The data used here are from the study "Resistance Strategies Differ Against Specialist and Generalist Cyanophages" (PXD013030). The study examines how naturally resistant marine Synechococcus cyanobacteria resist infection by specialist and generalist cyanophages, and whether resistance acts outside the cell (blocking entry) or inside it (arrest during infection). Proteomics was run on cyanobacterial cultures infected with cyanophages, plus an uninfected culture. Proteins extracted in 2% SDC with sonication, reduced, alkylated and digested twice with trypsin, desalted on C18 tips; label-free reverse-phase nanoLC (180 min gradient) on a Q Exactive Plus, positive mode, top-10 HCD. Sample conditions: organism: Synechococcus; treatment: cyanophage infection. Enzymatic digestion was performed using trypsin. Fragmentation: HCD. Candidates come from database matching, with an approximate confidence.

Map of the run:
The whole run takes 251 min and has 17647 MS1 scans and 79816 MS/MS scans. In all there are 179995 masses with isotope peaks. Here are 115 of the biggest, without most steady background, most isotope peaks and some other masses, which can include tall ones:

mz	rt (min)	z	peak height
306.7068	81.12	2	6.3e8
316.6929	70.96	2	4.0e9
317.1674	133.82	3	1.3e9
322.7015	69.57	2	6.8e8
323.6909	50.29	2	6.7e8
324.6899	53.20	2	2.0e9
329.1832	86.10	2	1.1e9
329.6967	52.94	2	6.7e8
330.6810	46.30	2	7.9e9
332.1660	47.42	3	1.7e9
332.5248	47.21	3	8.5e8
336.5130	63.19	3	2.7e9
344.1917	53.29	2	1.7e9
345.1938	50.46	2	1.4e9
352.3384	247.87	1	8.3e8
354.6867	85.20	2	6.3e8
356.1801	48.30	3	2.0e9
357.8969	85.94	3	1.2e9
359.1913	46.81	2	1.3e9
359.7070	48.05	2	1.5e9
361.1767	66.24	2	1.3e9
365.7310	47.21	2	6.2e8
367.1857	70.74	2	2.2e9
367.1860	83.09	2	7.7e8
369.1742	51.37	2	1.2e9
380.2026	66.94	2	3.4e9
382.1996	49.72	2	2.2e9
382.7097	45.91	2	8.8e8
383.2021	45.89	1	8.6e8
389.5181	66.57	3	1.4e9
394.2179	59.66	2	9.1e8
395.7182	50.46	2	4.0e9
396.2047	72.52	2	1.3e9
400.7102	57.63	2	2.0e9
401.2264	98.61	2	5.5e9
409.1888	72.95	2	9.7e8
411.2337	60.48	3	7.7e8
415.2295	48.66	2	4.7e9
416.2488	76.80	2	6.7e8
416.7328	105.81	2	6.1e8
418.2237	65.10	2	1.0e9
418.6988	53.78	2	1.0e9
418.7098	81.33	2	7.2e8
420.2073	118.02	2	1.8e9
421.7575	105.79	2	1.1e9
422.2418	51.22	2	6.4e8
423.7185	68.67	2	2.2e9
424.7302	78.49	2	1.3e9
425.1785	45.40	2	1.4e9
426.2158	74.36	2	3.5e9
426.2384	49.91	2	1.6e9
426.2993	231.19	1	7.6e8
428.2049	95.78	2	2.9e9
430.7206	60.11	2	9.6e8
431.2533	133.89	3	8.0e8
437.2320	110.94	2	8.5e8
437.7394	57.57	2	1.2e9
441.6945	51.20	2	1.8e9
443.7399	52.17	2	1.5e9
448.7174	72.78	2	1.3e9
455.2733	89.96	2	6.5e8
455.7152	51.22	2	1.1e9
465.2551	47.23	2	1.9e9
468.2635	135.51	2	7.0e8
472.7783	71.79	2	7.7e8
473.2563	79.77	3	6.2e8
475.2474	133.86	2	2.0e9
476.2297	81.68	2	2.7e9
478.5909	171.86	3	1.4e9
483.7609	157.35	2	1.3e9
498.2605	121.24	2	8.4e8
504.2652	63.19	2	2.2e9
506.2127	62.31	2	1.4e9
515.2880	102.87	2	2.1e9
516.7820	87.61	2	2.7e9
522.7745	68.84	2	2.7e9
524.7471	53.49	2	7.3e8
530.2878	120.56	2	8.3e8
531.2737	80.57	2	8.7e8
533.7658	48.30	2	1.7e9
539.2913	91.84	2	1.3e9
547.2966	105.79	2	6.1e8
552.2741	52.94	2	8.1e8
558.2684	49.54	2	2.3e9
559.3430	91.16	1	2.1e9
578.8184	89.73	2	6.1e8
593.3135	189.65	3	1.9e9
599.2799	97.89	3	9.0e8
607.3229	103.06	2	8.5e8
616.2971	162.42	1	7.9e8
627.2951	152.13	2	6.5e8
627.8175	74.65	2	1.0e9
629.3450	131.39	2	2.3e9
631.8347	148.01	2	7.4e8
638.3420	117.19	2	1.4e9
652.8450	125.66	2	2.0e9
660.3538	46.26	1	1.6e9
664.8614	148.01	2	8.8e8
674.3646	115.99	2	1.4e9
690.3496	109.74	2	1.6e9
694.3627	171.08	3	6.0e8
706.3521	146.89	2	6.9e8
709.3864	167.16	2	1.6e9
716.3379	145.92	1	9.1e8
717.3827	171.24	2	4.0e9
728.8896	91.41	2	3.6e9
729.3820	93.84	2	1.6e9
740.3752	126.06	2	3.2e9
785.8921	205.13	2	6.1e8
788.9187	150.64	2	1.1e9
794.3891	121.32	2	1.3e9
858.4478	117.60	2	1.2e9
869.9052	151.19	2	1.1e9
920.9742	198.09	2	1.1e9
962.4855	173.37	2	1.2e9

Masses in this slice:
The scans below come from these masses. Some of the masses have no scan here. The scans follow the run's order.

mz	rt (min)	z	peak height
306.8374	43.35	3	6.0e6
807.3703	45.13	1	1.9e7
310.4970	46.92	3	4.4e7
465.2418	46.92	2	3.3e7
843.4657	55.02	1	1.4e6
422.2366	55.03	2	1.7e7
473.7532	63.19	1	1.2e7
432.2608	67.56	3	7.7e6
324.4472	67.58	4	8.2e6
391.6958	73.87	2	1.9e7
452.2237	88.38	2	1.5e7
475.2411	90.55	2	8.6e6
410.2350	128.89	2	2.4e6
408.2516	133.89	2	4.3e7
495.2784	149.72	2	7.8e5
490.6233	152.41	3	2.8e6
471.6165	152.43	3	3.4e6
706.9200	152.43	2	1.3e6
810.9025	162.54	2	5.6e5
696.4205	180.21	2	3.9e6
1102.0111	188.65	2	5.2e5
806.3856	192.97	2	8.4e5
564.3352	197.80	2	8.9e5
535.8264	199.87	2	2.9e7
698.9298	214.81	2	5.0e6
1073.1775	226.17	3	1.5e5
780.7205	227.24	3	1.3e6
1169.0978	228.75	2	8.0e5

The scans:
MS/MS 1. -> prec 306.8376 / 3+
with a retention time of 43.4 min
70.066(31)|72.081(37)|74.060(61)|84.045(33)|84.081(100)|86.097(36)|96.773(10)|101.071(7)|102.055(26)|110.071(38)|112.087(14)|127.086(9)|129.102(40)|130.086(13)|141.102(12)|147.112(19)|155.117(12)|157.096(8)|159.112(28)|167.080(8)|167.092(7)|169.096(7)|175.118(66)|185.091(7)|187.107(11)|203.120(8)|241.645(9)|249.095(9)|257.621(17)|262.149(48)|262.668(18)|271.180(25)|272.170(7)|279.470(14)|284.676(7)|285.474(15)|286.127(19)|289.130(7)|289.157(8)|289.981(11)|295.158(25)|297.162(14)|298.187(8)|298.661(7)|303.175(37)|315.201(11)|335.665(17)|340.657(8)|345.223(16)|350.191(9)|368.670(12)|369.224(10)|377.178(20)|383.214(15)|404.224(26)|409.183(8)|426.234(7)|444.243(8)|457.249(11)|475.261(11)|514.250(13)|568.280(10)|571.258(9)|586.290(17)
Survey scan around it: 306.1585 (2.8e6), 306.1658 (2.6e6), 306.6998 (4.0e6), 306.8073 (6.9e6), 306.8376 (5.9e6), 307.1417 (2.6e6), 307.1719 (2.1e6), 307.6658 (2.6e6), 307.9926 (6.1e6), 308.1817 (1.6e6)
Fragment assignments:
ion	m/z
y1+ +R	175.118
y2+ +Q	303.175
y3+ +T	404.224
y4+ +A	475.261
b3+ +KSV	315.201
b4+ +E	444.243
y4-H2O+	457.249
y5-H2O+	586.290
b4-H2O+	426.234
immonium V	72.081
immonium T	74.060
immonium E-H2O	84.045
immonium K-NH3	84.081
immonium Q	101.071
immonium E	102.055
immonium R-NH3	112.087
Putative peptide: KSVEATQR
Confidence in the match: confident, 99%

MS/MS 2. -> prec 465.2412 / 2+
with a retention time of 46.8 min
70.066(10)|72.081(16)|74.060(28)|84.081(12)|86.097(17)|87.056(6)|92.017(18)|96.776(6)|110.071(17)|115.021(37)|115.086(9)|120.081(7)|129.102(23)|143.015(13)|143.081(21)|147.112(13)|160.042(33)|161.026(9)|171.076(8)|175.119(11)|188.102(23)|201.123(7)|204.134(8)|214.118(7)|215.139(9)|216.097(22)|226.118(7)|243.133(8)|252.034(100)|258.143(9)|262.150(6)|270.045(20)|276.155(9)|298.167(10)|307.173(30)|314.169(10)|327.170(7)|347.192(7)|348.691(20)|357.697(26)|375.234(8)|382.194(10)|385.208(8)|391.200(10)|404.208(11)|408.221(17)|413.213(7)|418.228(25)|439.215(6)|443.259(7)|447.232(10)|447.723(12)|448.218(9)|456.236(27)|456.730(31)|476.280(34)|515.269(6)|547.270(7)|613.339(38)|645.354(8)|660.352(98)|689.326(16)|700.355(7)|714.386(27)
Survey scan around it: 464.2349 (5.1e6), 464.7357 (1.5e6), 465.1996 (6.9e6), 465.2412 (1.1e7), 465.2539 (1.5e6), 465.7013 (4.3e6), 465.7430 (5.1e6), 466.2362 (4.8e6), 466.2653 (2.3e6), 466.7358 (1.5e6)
Fragment assignments:
ion	m/z
y1+ +R	175.119
y2+ +S	262.150
y3+ +L	375.234
y4+ +T	476.280
y5+ +H	613.339
y5++	307.173
y6+ +T	714.386
y6++	357.697
y7++ +T	408.221
b2+ +NT	216.097
y5-H2O++	298.167
y6-H2O++	348.691
a1+	87.056
a2+	188.102
precursor-H2O++	456.236
precursor-NH3++	456.730
immonium T	74.060
immonium L/I	86.097
immonium H	110.071
Putative peptide: NTTHTLSR
Confidence in the match: confident, 99%

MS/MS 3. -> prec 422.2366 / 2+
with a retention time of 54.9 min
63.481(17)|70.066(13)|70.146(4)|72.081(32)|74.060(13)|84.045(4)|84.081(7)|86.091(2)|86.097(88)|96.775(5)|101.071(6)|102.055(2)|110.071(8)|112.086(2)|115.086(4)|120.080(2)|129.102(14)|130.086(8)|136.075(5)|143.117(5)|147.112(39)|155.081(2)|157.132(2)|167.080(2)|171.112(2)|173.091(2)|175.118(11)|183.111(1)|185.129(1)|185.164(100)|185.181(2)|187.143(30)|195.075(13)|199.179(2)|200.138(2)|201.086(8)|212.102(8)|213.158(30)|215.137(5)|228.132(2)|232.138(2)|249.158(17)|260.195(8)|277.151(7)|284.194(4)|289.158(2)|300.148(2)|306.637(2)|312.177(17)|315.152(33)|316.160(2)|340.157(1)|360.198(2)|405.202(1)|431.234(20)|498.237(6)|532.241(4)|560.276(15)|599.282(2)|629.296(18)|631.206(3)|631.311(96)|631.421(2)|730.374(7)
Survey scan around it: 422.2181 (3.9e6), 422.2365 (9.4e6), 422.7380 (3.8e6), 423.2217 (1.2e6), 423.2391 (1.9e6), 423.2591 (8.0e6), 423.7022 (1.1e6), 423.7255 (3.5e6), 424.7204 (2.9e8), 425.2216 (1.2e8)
Fragment assignments:
ion	m/z
y1+ +R	175.118
y2+ +G	232.138
y3+ +Q	360.198
y4+ +A	431.234
y5+ +E	560.276
y6+ +A	631.311
y6++	316.160
y7+ +V	730.374
b2+ +LV	213.158
b3+ +A	284.194
a2+	185.164
VA-CO internal	143.117
VA internal	171.112
AE-CO internal	173.091
AE internal	201.086
immonium V	72.081
immonium E-H2O	84.045
immonium L/I	86.097
immonium Q	101.071
immonium E	102.055
immonium R-NH3	112.086
Putative peptide: LVAEAQGR
Confidence in the match: confident, 99%

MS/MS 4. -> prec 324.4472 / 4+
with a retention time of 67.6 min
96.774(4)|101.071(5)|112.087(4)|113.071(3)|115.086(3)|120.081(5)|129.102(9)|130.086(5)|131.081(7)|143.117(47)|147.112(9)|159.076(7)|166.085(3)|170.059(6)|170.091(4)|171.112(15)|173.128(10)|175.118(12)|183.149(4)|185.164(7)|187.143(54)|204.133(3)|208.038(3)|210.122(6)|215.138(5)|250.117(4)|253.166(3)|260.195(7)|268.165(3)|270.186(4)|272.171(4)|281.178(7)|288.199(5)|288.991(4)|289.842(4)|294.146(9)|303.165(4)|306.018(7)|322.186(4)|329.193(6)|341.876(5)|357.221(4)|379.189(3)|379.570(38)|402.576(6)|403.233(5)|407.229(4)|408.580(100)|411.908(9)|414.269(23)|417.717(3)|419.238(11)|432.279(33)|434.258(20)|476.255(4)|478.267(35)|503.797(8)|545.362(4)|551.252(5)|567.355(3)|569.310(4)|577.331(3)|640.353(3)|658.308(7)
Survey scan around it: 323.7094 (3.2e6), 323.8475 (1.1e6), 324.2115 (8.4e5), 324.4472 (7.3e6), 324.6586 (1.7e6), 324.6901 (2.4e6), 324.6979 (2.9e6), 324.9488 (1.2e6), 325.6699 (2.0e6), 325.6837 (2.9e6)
Fragment assignments:
ion	m/z
y1+ +R	175.118
y2+ +P	272.171
y6++	329.193
y8+++ +PI	289.842
y10+++ +LR	379.570
y11+++ +S	408.580
b2+ +AS	159.076
b9++	434.258
b10+++ +R	341.876
y5-NH3+	569.310
y6-NH3+	640.353
a2+	131.081
SLR internal	357.221
immonium R-NH3	112.087
Putative peptide: ASLRPIAGTRPR
Confidence in the match: confident, 98%

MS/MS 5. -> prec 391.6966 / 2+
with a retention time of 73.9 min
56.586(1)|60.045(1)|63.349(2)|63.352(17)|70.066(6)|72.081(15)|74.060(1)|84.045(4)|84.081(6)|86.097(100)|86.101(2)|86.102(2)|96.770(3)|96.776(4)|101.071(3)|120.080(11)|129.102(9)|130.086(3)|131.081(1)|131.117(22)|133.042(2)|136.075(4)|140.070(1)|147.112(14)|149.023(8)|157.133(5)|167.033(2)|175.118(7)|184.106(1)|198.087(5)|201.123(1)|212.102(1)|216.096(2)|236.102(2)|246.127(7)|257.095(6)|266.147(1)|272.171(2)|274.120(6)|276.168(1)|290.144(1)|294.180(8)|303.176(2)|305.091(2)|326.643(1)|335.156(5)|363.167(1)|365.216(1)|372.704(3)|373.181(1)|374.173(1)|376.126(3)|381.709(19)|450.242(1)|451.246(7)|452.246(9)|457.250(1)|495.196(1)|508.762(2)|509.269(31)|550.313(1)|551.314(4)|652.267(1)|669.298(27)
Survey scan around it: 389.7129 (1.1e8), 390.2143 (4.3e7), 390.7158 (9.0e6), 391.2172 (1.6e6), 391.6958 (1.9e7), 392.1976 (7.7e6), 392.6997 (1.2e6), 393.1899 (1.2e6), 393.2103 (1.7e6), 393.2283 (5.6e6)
Fragment assignments:
ion	m/z
y1+ +K	147.112
y2+ +F	294.180
y3+ +A	365.216
y4+ +S	452.246
y5+ +G	509.269
y6+ +C[Carbamidomethyl]	669.298
y6++	335.156
b2+ +LC[Carbamidomethyl]	274.120
y1-H2O+	129.102
y1-NH3+	130.086
y2-H2O+	276.168
y6-NH3+	652.267
y6-NH3++	326.643
a2+	246.127
GSA-H2O internal	198.087
GSA internal	216.096
C[Carbamidomethyl]GS internal	305.091
GSAF internal	363.167
C[Carbamidomethyl]GSA internal	376.126
immonium S	60.045
immonium K-NH3	84.081
immonium L/I	86.097
immonium F	120.080
immonium C(cam)	133.042
Putative peptide: LC[Carbamidomethyl]GSAFK
Confidence in the match: confident, 99%

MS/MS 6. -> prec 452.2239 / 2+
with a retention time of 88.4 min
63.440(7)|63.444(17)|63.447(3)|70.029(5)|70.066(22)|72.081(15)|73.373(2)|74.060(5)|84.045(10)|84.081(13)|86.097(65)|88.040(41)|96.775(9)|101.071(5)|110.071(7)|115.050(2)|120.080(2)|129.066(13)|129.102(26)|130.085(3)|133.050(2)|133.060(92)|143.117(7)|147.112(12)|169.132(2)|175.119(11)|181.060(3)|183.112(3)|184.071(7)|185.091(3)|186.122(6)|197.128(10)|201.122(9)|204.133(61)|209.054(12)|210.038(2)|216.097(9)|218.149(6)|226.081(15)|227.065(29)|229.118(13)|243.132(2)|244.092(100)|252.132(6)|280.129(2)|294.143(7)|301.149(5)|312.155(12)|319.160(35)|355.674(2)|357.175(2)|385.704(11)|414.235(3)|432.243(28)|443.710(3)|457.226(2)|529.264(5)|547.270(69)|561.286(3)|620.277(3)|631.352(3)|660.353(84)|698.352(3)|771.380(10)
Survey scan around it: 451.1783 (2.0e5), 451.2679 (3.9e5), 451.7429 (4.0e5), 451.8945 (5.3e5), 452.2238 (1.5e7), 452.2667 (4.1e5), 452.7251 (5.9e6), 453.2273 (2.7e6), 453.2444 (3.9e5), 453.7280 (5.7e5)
Fragment assignments:
ion	m/z
y1+ +K	147.112
y2+ +G	204.133
y3+ +D	319.160
y4+ +L	432.243
y5+ +D	547.270
y6+ +I	660.353
b2+ +DQ	244.092
b3+ +I	357.175
y1-H2O+	129.102
y1-NH3+	130.085
y2-H2O+	186.122
y3-H2O+	301.149
y4-H2O+	414.235
y5-H2O+	529.264
y7-NH3+	771.380
y7-H2O++	385.704
b2-H2O+	226.081
b2-NH3+	227.065
a1+	88.040
a2+	216.097
precursor-NH3++	443.710
ID-CO internal	201.122
ID internal	229.118
IDLD internal	457.226
immonium Q-NH3	84.045
immonium K-NH3	84.081
immonium L/I	86.097
immonium Q	101.071
Putative peptide: DQIDLDGK
Confidence in the match: confident, 99%

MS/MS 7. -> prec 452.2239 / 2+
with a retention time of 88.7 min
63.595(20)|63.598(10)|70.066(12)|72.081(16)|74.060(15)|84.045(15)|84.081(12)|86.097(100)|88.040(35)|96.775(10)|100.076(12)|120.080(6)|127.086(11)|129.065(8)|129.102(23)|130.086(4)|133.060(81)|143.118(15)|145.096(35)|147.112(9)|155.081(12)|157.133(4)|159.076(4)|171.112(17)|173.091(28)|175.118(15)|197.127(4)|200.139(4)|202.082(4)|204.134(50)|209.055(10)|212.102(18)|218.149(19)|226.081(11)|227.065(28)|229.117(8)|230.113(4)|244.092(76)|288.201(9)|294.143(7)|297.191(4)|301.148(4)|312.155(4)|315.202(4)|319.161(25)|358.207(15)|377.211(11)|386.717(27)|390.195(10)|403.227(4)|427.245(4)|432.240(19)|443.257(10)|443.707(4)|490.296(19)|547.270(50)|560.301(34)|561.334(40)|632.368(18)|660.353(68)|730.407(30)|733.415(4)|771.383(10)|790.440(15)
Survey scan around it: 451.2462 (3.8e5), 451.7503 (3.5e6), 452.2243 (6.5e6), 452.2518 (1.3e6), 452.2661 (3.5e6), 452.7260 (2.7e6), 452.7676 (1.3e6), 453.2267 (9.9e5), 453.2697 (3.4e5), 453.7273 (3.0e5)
Same precursor as scan 6 and at about the same time. The peaks in common include that scan's b2+, y1+, y2+, y3+, y4+, y5+ and y6+.
Fragment assignments:
ion	m/z
y1+ +K	147.112
y2+ +G	204.134
y3+ +D	319.161
y4+ +L	432.240
y5+ +D	547.270
y6+ +I	660.353
b2+ +DQ	244.092
y1-H2O+	129.102
y1-NH3+	130.086
y3-H2O+	301.148
y7-NH3+	771.383
b2-H2O+	226.081
b2-NH3+	227.065
a1+	88.040
precursor-NH3++	443.707
ID internal	229.117
immonium Q-NH3	84.045
immonium K-NH3	84.081
immonium L/I	86.097
Putative peptide: DQIDLDGK
Confidence in the match: confident, 99%
Probable second peptide in the scan: LGTAALTTR/2 at m/z 452.26, with b2+ 171.112, y1+ 175.118, y3+ 377.211, y4+ 490.296, y5+ 561.334, y6+ 632.368, y7+ 733.415, y8+ 790.440

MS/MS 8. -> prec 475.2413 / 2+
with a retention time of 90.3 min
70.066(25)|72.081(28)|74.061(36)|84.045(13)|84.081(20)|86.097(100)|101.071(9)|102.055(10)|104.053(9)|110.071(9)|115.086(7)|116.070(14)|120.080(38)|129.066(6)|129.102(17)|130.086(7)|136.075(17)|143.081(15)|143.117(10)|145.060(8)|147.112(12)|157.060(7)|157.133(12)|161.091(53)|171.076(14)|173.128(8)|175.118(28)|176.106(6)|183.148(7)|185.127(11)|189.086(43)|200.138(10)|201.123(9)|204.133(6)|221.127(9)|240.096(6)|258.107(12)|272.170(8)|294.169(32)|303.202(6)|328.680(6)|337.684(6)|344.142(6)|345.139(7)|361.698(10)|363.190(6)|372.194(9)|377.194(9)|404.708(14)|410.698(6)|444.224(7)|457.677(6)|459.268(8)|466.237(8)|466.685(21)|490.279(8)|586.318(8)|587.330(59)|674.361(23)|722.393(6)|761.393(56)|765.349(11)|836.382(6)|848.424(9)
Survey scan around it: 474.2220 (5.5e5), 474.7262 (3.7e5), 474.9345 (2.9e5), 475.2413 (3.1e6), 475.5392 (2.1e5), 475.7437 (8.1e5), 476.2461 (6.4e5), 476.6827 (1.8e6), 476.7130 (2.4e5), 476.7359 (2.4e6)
Fragment assignments:
ion	m/z
y1+ +R	175.118
y3+ +AM	377.194
y4+ +L	490.279
y5+ +P	587.330
y5++	294.169
y6+ +S	674.361
y6++	337.684
y7+ +S	761.393
y8+ +S	848.424
b2+ +TS	189.086
y6-H2O++	328.680
y7-H2O++	372.194
b2-H2O+	171.076
b3-H2O+	258.107
b4-H2O+	345.139
a1+	74.061
a2+	161.091
precursor-H2O++	466.237
LA-CO internal	157.133
LA internal	185.127
immonium P	70.066
immonium L/I	86.097
immonium M	104.053
Putative peptide: TSSSPLAMR
Confidence in the match: confident, 99%

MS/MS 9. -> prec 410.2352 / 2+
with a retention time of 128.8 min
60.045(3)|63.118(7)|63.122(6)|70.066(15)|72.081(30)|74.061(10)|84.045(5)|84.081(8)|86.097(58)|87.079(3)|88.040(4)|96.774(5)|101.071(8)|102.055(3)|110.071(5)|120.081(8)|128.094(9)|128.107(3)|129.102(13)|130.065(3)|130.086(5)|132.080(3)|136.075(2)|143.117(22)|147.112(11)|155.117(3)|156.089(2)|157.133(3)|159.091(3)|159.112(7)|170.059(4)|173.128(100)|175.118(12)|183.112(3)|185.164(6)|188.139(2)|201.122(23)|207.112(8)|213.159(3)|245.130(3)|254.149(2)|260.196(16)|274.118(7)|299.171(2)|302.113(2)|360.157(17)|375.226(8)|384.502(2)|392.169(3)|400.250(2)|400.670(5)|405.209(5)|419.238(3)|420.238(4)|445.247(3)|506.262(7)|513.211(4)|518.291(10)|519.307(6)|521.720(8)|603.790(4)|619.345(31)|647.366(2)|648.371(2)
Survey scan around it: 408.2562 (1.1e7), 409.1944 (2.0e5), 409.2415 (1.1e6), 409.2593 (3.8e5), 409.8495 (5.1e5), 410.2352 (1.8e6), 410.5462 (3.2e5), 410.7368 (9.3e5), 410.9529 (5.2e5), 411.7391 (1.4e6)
Fragment assignments:
ion	m/z
y1+ +K	147.112
y2+ +L	260.196
y3+ +D	375.226
y4+ +M	506.262
y5+ +L	619.345
b2+ +TV	201.122
b4+ +LM	445.247
y1-H2O+	129.102
y1-NH3+	130.086
b2-H2O+	183.112
a1+	74.061
a2+	173.128
VL-CO internal	185.164
VL internal	213.159
LM internal	245.130
LMD internal	360.157
immonium V	72.081
immonium K-NH3	84.081
immonium L/I	86.097
immonium D	88.040
Putative peptide: TVLMDLK
Confidence in the match: confident, 99%

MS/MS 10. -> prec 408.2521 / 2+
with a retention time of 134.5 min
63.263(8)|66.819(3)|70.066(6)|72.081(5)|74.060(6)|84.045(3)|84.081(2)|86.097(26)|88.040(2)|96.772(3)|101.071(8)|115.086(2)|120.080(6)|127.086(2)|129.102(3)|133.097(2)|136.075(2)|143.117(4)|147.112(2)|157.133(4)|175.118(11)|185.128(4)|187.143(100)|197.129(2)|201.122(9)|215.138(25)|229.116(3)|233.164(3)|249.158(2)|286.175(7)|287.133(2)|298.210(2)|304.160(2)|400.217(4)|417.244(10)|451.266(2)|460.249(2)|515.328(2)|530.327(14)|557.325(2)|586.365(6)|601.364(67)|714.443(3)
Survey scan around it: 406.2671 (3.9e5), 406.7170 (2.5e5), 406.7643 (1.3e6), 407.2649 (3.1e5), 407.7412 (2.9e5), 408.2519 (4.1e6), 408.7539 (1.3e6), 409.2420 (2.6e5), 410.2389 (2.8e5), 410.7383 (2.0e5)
Fragment assignments:
ion	m/z
y1+ +K	147.112
y5+	601.364
y6+ +I	714.443
b2+ +TI	215.138
y1-H2O+	129.102
b2-H2O+	197.129
a1+	74.060
a2+	187.143
immonium V	72.081
immonium Q-NH3	84.045
immonium K-NH3	84.081
immonium L/I	86.097
immonium Q	101.071
Putative peptide: TIVQQVK
Confidence in the match: likely, 65%

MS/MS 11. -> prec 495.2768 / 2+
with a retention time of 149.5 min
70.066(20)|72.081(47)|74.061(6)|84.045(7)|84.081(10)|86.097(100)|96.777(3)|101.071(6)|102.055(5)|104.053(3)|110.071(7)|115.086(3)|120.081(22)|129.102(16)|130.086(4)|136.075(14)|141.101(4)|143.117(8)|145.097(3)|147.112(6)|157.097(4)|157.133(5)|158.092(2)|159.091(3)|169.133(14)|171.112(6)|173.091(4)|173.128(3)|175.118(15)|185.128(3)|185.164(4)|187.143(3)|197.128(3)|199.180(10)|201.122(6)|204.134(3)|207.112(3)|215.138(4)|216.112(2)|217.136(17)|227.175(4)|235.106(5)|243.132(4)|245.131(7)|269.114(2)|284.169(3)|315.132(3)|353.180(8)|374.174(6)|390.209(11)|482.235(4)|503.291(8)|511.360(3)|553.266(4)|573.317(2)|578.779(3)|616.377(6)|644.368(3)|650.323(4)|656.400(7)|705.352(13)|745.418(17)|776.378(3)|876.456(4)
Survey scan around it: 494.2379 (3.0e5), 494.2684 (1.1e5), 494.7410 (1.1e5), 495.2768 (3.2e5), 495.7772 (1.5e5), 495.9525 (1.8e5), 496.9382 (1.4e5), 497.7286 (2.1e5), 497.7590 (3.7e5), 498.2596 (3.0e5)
Fragment assignments:
ion	m/z
y1+ +R	175.118
y4+ +GTG	390.209
y5+ +L	503.291
y6+ +L	616.377
y7+ +E	745.418
y8+ +M	876.456
b2+ +LM	245.131
b3+ +E	374.174
y1-NH3+	158.092
a2+	217.136
immonium T	74.061
immonium E-H2O	84.045
immonium L/I	86.097
immonium E	102.055
immonium M	104.053
Putative peptide: LMELLGTGR
Confidence in the match: confident, 99%

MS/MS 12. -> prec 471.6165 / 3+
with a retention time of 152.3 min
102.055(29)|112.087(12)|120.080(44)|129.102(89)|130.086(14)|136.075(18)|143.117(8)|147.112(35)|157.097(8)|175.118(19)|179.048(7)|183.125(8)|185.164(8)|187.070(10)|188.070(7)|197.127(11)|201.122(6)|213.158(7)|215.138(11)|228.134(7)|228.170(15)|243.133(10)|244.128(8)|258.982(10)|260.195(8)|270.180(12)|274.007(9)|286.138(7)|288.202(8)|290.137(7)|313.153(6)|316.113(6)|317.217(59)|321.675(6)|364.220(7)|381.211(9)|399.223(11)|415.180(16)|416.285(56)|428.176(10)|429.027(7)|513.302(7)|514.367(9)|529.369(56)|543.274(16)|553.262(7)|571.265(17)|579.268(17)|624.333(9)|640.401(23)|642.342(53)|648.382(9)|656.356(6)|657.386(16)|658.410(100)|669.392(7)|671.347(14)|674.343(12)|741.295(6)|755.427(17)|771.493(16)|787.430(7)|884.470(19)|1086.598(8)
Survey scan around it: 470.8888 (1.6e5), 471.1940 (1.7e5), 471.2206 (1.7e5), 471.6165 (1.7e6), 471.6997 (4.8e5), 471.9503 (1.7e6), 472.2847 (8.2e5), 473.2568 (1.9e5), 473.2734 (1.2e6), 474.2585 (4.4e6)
Fragment assignments:
ion	m/z
y1+ +K	147.112
y2+ +I	260.195
y3+ +G	317.217
y4+ +V	416.285
y5+ +I	529.369
y6+ +E	658.410
y7+ +I	771.493
y10+ +GEE	1086.598
y12++ +KV	657.386
b2+ +VK	228.170
b5+ +VGE	513.302
b6+ +E	642.342
b6++	321.675
b7+ +I	755.427
b8+ +E	884.470
y1-H2O+	129.102
y1-NH3+	130.086
y6-H2O+	640.401
y12-H2O++	648.382
b6-H2O+	624.333
VG internal	157.097
IV-CO internal	185.164
GE internal	187.070
IV internal	213.158
EI-CO internal	215.138
EI internal	243.133
IVG internal	270.180
VGE internal	286.138
GEE internal	316.113
EIVG internal	399.223
VGEE internal	415.180
immonium E	102.055
Putative peptide: VKVGEEIEIVGIK
Confidence in the match: confident, 99%

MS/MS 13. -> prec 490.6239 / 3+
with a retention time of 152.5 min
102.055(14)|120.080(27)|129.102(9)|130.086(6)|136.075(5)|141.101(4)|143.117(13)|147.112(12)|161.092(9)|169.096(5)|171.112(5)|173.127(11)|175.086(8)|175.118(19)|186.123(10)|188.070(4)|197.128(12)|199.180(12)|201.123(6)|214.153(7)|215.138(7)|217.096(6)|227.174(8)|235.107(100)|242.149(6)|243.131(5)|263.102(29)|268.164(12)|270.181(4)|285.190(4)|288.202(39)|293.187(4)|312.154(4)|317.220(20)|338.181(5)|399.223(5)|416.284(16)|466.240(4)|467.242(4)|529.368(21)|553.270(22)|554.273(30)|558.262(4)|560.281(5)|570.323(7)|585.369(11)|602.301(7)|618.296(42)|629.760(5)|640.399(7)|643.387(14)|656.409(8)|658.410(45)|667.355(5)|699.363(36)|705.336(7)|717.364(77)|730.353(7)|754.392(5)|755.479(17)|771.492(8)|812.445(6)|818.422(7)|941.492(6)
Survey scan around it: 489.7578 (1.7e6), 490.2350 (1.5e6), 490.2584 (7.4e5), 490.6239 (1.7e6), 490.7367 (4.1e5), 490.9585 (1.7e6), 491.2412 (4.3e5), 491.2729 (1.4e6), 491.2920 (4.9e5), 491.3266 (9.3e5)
Compared with scan 12, the neutral mass is about 57.02 Da heavier. The peaks in common include that scan's y1+, y3+, y4+, y5+, y6+ and y7+. Moved by the same mass: scan 12's b2+ to 285.190, b5+ to 570.323, b6+ to 699.363, b7+ to 812.445, b8+ to 941.492.
Fragment assignments:
ion	m/z
y1+ +K	147.112
y3+ +GI	317.220
y4+ +V	416.284
y5+ +I	529.368
y6+ +E	658.410
y7+ +I	771.492
b2+ +VK[Carbamidomethyl]	285.190
b5+ +VGE	570.323
b6+ +E	699.363
b7+ +I	812.445
b8+ +E	941.492
y1-H2O+	129.102
y1-NH3+	130.086
y6-H2O+	640.399
b2-NH3+	268.164
IVG internal	270.181
EIVG internal	399.223
immonium E	102.055
Putative peptide: VK[Carbamidomethyl]VGEEIEIVGIK
Confidence in the match: possible, 50%
Could also be: [Carbamidomethyl]-VKVGEEIEIVGIK (unlikely, 20%)
Same sequence; the site is what is uncertain.

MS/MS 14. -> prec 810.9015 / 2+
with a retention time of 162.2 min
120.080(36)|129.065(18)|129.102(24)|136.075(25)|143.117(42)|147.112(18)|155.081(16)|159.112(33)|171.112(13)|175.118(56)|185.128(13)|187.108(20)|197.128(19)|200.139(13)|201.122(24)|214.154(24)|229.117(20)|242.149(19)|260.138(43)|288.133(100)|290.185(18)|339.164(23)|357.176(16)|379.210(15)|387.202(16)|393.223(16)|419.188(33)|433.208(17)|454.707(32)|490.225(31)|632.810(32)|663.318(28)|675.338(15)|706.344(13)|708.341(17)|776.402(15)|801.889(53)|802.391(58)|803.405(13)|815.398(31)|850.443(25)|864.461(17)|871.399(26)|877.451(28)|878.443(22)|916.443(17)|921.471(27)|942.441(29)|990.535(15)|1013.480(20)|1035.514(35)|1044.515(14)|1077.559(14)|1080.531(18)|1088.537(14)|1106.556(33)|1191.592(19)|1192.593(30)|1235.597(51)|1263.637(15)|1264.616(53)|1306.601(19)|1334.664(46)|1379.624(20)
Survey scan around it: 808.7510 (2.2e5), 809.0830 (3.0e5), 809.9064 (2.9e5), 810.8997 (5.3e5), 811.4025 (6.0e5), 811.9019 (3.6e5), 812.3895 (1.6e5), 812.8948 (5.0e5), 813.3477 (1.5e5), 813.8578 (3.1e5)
Fragment assignments:
ion	m/z
y1+ +R	175.118
y3+ +GF	379.210
y8+	864.461
y10+ +SE	1080.531
y12+ +PS	1264.616
y12++	632.810
b2+ +QL	242.149
b3+ +D	357.176
b3-H2O+	339.164
a2+	214.154
precursor-H2O++	801.889
immonium F	120.080
precursor-H2O++ isotope	802.391
Putative peptide: QLDPSSEESVVAGFR
Confidence in the match: probable, 90%
Probable second peptide in the scan: SVGNANSLTINWTSR/2 at m/z 810.41, with b2+ 187.108, y5+ 663.318, y6+ 776.402, y7+ 877.451, y8+ 990.535, y9+ 1077.559

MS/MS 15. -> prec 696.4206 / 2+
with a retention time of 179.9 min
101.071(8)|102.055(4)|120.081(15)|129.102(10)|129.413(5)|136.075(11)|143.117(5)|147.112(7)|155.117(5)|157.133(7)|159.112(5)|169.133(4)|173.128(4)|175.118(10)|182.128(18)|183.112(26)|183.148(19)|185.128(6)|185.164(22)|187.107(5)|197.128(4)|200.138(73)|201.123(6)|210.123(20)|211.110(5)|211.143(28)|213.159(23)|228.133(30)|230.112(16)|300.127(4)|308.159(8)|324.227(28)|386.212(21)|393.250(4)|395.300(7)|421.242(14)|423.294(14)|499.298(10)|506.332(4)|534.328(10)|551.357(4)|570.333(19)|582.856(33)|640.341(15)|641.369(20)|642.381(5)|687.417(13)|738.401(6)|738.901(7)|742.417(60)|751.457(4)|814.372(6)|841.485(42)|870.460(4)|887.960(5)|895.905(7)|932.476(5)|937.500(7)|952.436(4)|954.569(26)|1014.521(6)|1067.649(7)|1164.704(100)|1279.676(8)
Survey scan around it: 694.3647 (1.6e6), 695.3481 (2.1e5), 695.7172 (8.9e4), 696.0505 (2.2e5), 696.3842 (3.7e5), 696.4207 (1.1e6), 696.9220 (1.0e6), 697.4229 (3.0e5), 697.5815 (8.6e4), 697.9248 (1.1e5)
Fragment assignments:
ion	m/z
y1+ +R	175.118
y3+ +PN	386.212
y4+ +L	499.298
y5+ +A	570.333
y6+ +A	641.369
y7+ +T	742.417
y8+ +V	841.485
y8++	421.242
y9+ +L	954.569
y10+ +L	1067.649
y10++	534.328
y11+ +P	1164.704
y11++	582.856
b2+ +QV	228.133
b5+ +PLL	551.357
b2-H2O+	210.123
b3-NH3+	308.159
a1+	101.071
a2+	200.138
precursor-H2O++	687.417
AL-CO internal	157.133
VP-CO internal	169.133
VT-CO internal	173.128
VT-H2O internal	183.112
PL-CO internal	183.148
AL internal	185.128
LV-CO internal	185.164
VP internal	197.128
VT internal	201.123
PL internal	211.143
LV internal	213.159
PLL internal	324.227
VPLL internal	423.294
Putative peptide: QVPLLVTAALPNR
Confidence in the match: confident, 99%

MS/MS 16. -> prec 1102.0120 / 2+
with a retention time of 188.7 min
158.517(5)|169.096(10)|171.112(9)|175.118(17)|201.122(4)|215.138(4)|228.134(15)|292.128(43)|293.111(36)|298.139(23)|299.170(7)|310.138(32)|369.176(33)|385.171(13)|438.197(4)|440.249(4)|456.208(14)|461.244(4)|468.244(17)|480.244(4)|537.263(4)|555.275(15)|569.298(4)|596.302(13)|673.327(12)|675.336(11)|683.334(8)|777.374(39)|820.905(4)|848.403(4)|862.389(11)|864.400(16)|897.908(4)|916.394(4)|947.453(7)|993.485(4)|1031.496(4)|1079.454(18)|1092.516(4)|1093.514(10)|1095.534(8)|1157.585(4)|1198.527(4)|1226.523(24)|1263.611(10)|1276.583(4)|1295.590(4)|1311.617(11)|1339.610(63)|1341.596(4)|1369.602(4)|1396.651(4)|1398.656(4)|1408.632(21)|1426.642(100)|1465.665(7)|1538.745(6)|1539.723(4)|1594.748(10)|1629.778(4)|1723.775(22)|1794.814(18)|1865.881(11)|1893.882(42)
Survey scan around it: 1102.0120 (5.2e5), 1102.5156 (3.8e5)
Fragment assignments:
ion	m/z
y2+ +QY	310.138
y4+ +AV	480.244
y7+ +PAE	777.374
y8+ +S	864.400
b8+	916.394
b9+ +Y	1079.454
b10+ +F	1226.523
b11+ +L	1339.610
b12+ +S	1426.642
b14+ +PA	1594.748
b15+ +E	1723.775
b15++	862.389
b16+ +A	1794.814
b16++	897.908
b17+ +V	1893.882
b17++	947.453
y2-H2O+	292.128
y2-NH3+	293.111
b12-H2O+	1408.632
a10+	1198.527
a11+	1311.617
a12+	1398.656
a17+	1865.881
PA internal	169.096
AV internal	171.112
LS internal	201.122
VQ internal	228.134
PAE internal	298.139
AVQ internal	299.170
PAEA internal	369.176
SPAE internal	385.171
PAEAV internal	468.244
PAEAVQ internal	596.302
Putative peptide: IAEDTDRDYFLSPAEAVQY
Confidence in the match: confident, 99%

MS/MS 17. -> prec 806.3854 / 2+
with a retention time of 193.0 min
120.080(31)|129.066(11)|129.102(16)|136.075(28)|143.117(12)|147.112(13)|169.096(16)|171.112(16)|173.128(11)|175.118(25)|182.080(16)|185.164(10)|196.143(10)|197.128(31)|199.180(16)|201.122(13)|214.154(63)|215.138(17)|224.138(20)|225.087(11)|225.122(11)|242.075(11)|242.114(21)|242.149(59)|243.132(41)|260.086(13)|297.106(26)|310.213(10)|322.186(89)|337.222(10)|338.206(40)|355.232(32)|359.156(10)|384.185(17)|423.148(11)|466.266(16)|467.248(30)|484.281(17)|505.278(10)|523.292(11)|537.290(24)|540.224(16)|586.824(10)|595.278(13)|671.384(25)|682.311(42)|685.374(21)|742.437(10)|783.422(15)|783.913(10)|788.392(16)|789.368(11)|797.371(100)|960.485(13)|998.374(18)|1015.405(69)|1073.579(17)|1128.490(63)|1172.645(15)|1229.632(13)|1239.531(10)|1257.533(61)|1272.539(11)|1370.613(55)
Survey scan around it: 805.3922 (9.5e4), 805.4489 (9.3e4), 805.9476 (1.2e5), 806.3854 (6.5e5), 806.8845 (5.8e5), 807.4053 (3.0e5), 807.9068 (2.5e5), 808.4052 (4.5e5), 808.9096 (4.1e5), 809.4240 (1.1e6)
Fragment assignments:
ion	m/z
y1+ +R	175.118
y2+ +F	322.186
y5+ +SAD	595.278
y6+ +S	682.311
y8+ +W[Dioxidation]D	1015.405
y9+ +I	1128.490
y10+ +E	1257.533
y11+ +L	1370.613
b2+ +QL	242.149
b3+ +L	355.232
y8-NH3+	998.374
y10-H2O+	1239.531
b2-H2O+	224.138
b2-NH3+	225.122
b3-H2O+	337.222
b3-NH3+	338.206
b4-H2O+	466.266
b4-NH3+	467.248
a2+	214.154
precursor-H2O++	797.371
LE-CO internal	215.138
LE internal	243.132
immonium F	120.080
Putative peptide: QLLEIW[Dioxidation]DSSADFR
Confidence in the match: probable, 90%

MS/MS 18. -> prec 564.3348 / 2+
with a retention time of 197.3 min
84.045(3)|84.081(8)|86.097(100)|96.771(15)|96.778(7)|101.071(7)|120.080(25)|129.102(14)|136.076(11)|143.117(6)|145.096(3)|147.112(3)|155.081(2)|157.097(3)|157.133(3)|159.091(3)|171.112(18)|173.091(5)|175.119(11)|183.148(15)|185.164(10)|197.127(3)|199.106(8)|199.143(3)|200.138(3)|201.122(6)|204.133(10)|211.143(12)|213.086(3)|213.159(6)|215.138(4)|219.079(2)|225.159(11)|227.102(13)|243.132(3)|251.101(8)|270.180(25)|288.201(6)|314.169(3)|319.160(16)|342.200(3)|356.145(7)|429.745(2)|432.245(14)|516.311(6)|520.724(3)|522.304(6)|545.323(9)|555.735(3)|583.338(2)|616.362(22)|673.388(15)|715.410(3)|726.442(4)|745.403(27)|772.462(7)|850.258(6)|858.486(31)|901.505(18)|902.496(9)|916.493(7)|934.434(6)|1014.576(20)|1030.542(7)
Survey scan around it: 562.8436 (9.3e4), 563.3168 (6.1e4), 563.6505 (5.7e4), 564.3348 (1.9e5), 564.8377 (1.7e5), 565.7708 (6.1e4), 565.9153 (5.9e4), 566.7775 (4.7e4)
Fragment assignments:
ion	m/z
y1+ +K	147.112
y2+ +D[Carbamidomethyl]	319.160
y3+ +I	432.245
y4+ +L	545.323
y5+ +A	616.362
y6+ +E	745.403
y7+ +L	858.486
y7++	429.745
y9+ +GV	1014.576
b2+ +IG	171.112
b3+ +V	270.180
b6+ +LEA	583.338
y1-H2O+	129.102
a2+	143.117
GV internal	157.097
VL-CO internal	185.164
VL internal	213.159
LE-CO internal	215.138
LE internal	243.132
LEA internal	314.169
VLE internal	342.200
immonium E-H2O	84.045
immonium K-NH3	84.081
immonium L/I	86.097
Putative peptide: IGVLEALID[Carbamidomethyl]K
Confidence in the match: likely, 70%

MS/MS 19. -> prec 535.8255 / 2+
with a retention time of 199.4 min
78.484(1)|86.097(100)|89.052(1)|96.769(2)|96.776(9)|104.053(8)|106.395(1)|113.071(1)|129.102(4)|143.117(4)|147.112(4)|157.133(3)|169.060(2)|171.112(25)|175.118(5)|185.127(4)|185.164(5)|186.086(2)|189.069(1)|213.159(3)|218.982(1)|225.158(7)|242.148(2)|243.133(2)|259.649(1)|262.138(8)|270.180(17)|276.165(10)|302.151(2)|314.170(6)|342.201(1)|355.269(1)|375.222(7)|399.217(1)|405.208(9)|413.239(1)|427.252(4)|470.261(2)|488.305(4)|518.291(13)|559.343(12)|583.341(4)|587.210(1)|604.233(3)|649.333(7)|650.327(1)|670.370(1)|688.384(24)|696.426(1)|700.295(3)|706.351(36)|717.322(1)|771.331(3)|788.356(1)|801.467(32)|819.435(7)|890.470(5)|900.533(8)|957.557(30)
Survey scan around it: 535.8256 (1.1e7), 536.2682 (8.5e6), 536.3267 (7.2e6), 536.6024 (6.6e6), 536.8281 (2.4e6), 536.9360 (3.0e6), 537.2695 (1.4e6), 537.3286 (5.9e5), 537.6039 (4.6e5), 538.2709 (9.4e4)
Fragment assignments:
ion	m/z
y1+ +K	147.112
y2+ +D	262.138
y3+ +I	375.222
y4+ +L	488.305
y5+ +A	559.343
y6+ +E	688.384
y7+ +L	801.467
y8+ +V	900.533
y9+ +G	957.557
b2+ +IG	171.112
b3+ +V	270.180
b6+ +LEA	583.341
b7+ +L	696.426
y1-H2O+	129.102
y6-H2O+	670.370
a2+	143.117
AL-CO internal	157.133
AL internal	185.127
VL-CO internal	185.164
VL internal	213.159
LE internal	243.133
LEA internal	314.170
VLE internal	342.201
VLEA internal	413.239
LEAL internal	427.252
immonium L/I	86.097
Putative peptide: IGVLEALIDK
Confidence in the match: confident, 99%
Probable second peptide in the scan: ANETMGIALGMIETR/3 at m/z 536.27, with y1+ 175.118, b2+ 186.086, y2+ 276.165, y3+ 405.208, y4+ 518.291, b6+ 604.233, y5+ 649.333, y6+ 706.351, b7+ 717.322, b8+ 788.356, y7+ 819.435, y8+ 890.470

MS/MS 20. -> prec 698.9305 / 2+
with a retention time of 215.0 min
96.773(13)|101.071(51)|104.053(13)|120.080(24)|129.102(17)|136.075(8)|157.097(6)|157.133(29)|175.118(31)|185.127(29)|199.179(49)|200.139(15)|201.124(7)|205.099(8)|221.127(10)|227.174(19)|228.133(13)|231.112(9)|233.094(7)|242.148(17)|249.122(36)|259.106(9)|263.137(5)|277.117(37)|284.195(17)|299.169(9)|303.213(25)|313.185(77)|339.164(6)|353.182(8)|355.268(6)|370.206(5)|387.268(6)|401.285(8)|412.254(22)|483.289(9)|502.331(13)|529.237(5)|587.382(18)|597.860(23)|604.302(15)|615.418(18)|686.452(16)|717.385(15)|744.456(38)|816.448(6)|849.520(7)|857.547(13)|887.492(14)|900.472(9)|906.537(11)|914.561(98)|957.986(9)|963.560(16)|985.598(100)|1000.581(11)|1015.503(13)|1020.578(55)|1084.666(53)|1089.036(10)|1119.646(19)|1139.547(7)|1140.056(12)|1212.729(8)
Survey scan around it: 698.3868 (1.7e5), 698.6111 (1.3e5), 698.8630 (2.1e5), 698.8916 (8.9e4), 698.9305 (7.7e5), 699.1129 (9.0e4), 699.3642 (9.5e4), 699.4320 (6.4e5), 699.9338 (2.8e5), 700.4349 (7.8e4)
Fragment assignments:
ion	m/z
y1+ +R	175.118
y3+ +LI	401.285
y4+ +T	502.331
y5+ +I	615.418
y6+ +E	744.456
y7+ +L	857.547
y8+ +G	914.561
y9+ +A	985.598
y10+ +V	1084.666
y11+ +Q	1212.729
b2+ +AL	185.127
b3+ +Q	313.185
b4+ +V	412.254
b5+ +A	483.289
y11-H2O++	597.860
a2+	157.133
LI-CO internal	199.179
QV-CO internal	200.139
LI internal	227.174
QV internal	228.133
LQ internal	242.148
QVA internal	299.169
immonium Q	101.071
Putative peptide: ALQVAGLEITLIR
Confidence in the match: confident, 99%

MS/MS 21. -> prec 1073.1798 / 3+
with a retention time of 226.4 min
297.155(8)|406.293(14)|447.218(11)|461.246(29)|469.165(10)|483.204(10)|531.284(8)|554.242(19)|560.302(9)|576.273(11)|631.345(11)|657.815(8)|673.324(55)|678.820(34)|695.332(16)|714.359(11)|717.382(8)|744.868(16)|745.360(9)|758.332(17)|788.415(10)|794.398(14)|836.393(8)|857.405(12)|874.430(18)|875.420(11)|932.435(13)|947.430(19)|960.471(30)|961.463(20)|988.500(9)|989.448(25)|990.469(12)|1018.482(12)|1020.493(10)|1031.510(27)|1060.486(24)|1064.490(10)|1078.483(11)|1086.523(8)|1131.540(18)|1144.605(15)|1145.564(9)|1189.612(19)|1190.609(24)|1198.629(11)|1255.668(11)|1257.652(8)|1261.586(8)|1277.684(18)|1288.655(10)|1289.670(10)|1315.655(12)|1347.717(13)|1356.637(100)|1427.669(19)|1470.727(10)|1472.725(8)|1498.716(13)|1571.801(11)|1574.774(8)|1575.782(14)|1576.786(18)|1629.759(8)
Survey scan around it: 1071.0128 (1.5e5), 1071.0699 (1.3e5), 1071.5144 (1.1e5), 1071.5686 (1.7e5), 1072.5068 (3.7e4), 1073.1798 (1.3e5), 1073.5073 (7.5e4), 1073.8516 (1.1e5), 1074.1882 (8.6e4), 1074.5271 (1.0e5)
Fragment assignments:
ion	m/z
y9+	875.420
y10+ +G	932.435
y11+ +G	989.448
y12+ +A	1060.486
y13+ +A	1131.540
y16+ +PGA	1356.637
y16++	678.820
y17+ +A	1427.669
y18+ +A	1498.716
y19+ +M	1629.759
b8+	874.430
b9+ +S	961.463
b13+	1261.586
b4-NH3+	483.204
b5-NH3+	554.242
b7-NH3+	758.332
b8-NH3+	857.405
b11-NH3+	1086.523
b16-H2O+	1470.727
AAPG internal	297.155
Putative peptide: QIEEAFGVSAAASAGVVMAAPGAAAGGGGGEVAEEK at M+1
Confidence in the match: probable, 90%

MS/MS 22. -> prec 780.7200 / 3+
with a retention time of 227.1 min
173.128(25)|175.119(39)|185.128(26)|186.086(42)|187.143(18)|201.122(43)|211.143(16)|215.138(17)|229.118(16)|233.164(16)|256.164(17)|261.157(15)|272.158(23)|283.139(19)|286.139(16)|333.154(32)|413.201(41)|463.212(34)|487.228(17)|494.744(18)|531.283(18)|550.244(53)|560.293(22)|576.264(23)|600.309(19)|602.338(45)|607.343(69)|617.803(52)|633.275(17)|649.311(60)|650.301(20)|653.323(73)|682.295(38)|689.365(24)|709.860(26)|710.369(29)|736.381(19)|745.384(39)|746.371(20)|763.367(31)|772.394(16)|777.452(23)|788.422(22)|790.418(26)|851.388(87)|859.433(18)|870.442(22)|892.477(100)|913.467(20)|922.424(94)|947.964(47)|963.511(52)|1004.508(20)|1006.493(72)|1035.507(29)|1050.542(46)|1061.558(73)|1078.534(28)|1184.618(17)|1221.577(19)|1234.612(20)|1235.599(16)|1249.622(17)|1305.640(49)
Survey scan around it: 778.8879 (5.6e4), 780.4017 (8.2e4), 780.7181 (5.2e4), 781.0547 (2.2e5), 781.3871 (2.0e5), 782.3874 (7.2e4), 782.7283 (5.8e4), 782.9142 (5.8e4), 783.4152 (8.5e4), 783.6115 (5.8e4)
Fragment assignments:
ion	m/z
y2+ +NK	261.157
y4+ +DS	463.212
y5+ +S	550.244
y6+ +V	649.311
y8+ +AM	851.388
y9+ +A	922.424
y10+ +L	1035.507
y12+ +DA	1221.577
b5+	602.338
b6+ +S	689.365
b7+ +T	790.418
b9+ +SE	1006.493
b10++ +I	560.293
b11+ +D	1234.612
b11++	617.803
b12+ +A	1305.640
b12++	653.323
b13++ +L	709.860
b14++ +A	745.384
b8-H2O+	859.433
b9-H2O++	494.744
b14-H2O++	736.381
b15-NH3++	772.394
IS-CO internal	173.128
AL internal	185.128
GQ internal	186.086
IS internal	201.122
ID internal	229.118
ALA internal	256.164
GQF internal	333.154
Putative peptide: RGQFISTSEIDALAAMVSDSNK
Confidence in the match: confident, 99%

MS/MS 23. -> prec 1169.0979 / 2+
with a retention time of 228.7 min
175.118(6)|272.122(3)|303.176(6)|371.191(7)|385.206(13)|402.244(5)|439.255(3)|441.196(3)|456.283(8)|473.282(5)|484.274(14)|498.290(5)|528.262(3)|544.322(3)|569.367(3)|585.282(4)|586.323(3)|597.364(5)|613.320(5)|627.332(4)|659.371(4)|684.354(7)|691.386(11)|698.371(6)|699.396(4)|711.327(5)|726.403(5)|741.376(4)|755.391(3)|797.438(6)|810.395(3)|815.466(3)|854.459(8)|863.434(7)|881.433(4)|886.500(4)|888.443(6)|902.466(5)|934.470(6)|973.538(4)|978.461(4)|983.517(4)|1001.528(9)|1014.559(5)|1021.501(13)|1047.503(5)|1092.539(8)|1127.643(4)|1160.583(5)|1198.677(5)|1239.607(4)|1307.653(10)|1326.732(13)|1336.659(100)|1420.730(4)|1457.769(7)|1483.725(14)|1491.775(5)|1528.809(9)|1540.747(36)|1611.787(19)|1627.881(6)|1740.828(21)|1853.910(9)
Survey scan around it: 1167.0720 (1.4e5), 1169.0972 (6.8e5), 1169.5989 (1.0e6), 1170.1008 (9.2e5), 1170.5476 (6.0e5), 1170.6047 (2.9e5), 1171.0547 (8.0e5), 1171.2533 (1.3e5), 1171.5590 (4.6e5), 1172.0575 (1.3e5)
Fragment assignments:
ion	m/z
y1+ +R	175.118
y2+ +Q	303.176
y3+ +V	402.244
y4+ +A	473.282
y5+ +A	544.322
y6+ +F	691.386
y8+ +GD	863.434
y9+ +A	934.470
y10+ +S	1021.501
y11+ +A	1092.539
y12+ +F	1239.607
y13+ +P	1336.659
y14+ +F	1483.725
y15+ +G	1540.747
y16+ +A	1611.787
y17+ +E	1740.828
y18+ +I	1853.910
b4+	385.206
b5+ +V	484.274
b6+ +I	597.364
b7+ +E	726.403
b8+ +A	797.438
b9+ +G	854.459
b10+ +F	1001.528
b10-H2O+	983.517
a5+	456.283
a6+	569.367
a10+	973.538
precursor-NH3++	1160.583
GVD internal	272.122
GVDV internal	371.191
Putative peptide: LGVDVIEAGFPFASAGDFAAVQR
Confidence in the match: confident, 99%

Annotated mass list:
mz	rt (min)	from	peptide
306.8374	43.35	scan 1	KSVEATQR
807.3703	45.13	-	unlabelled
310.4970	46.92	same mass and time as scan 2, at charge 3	NTTHTLSR
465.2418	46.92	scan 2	NTTHTLSR
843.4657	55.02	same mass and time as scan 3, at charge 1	LVAEAQGR
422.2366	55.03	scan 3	LVAEAQGR
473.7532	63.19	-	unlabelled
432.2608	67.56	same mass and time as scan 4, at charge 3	ASLRPIAGTRPR
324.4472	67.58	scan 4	ASLRPIAGTRPR
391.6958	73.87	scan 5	LC[Carbamidomethyl]GSAFK
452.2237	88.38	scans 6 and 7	DQIDLDGK
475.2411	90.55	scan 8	TSSSPLAMR
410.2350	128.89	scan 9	TVLMDLK
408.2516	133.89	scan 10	TIVQQVK (uncertain)
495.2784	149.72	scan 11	LMELLGTGR
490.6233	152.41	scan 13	VK[Carbamidomethyl]VGEEIEIVGIK (uncertain)
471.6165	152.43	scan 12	VKVGEEIEIVGIK
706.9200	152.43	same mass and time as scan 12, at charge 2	VKVGEEIEIVGIK
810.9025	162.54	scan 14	QLDPSSEESVVAGFR
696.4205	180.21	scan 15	QVPLLVTAALPNR
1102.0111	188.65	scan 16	IAEDTDRDYFLSPAEAVQY
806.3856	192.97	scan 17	QLLEIW[Dioxidation]DSSADFR
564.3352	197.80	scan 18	IGVLEALID[Carbamidomethyl]K (uncertain)
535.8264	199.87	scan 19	IGVLEALIDK
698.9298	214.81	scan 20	ALQVAGLEITLIR
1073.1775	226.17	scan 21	QIEEAFGVSAAASAGVVMAAPGAAAGGGGGEVAEEK at M+1
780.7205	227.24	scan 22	RGQFISTSEIDALAAMVSDSNK
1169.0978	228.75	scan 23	LGVDVIEAGFPFASAGDFAAVQR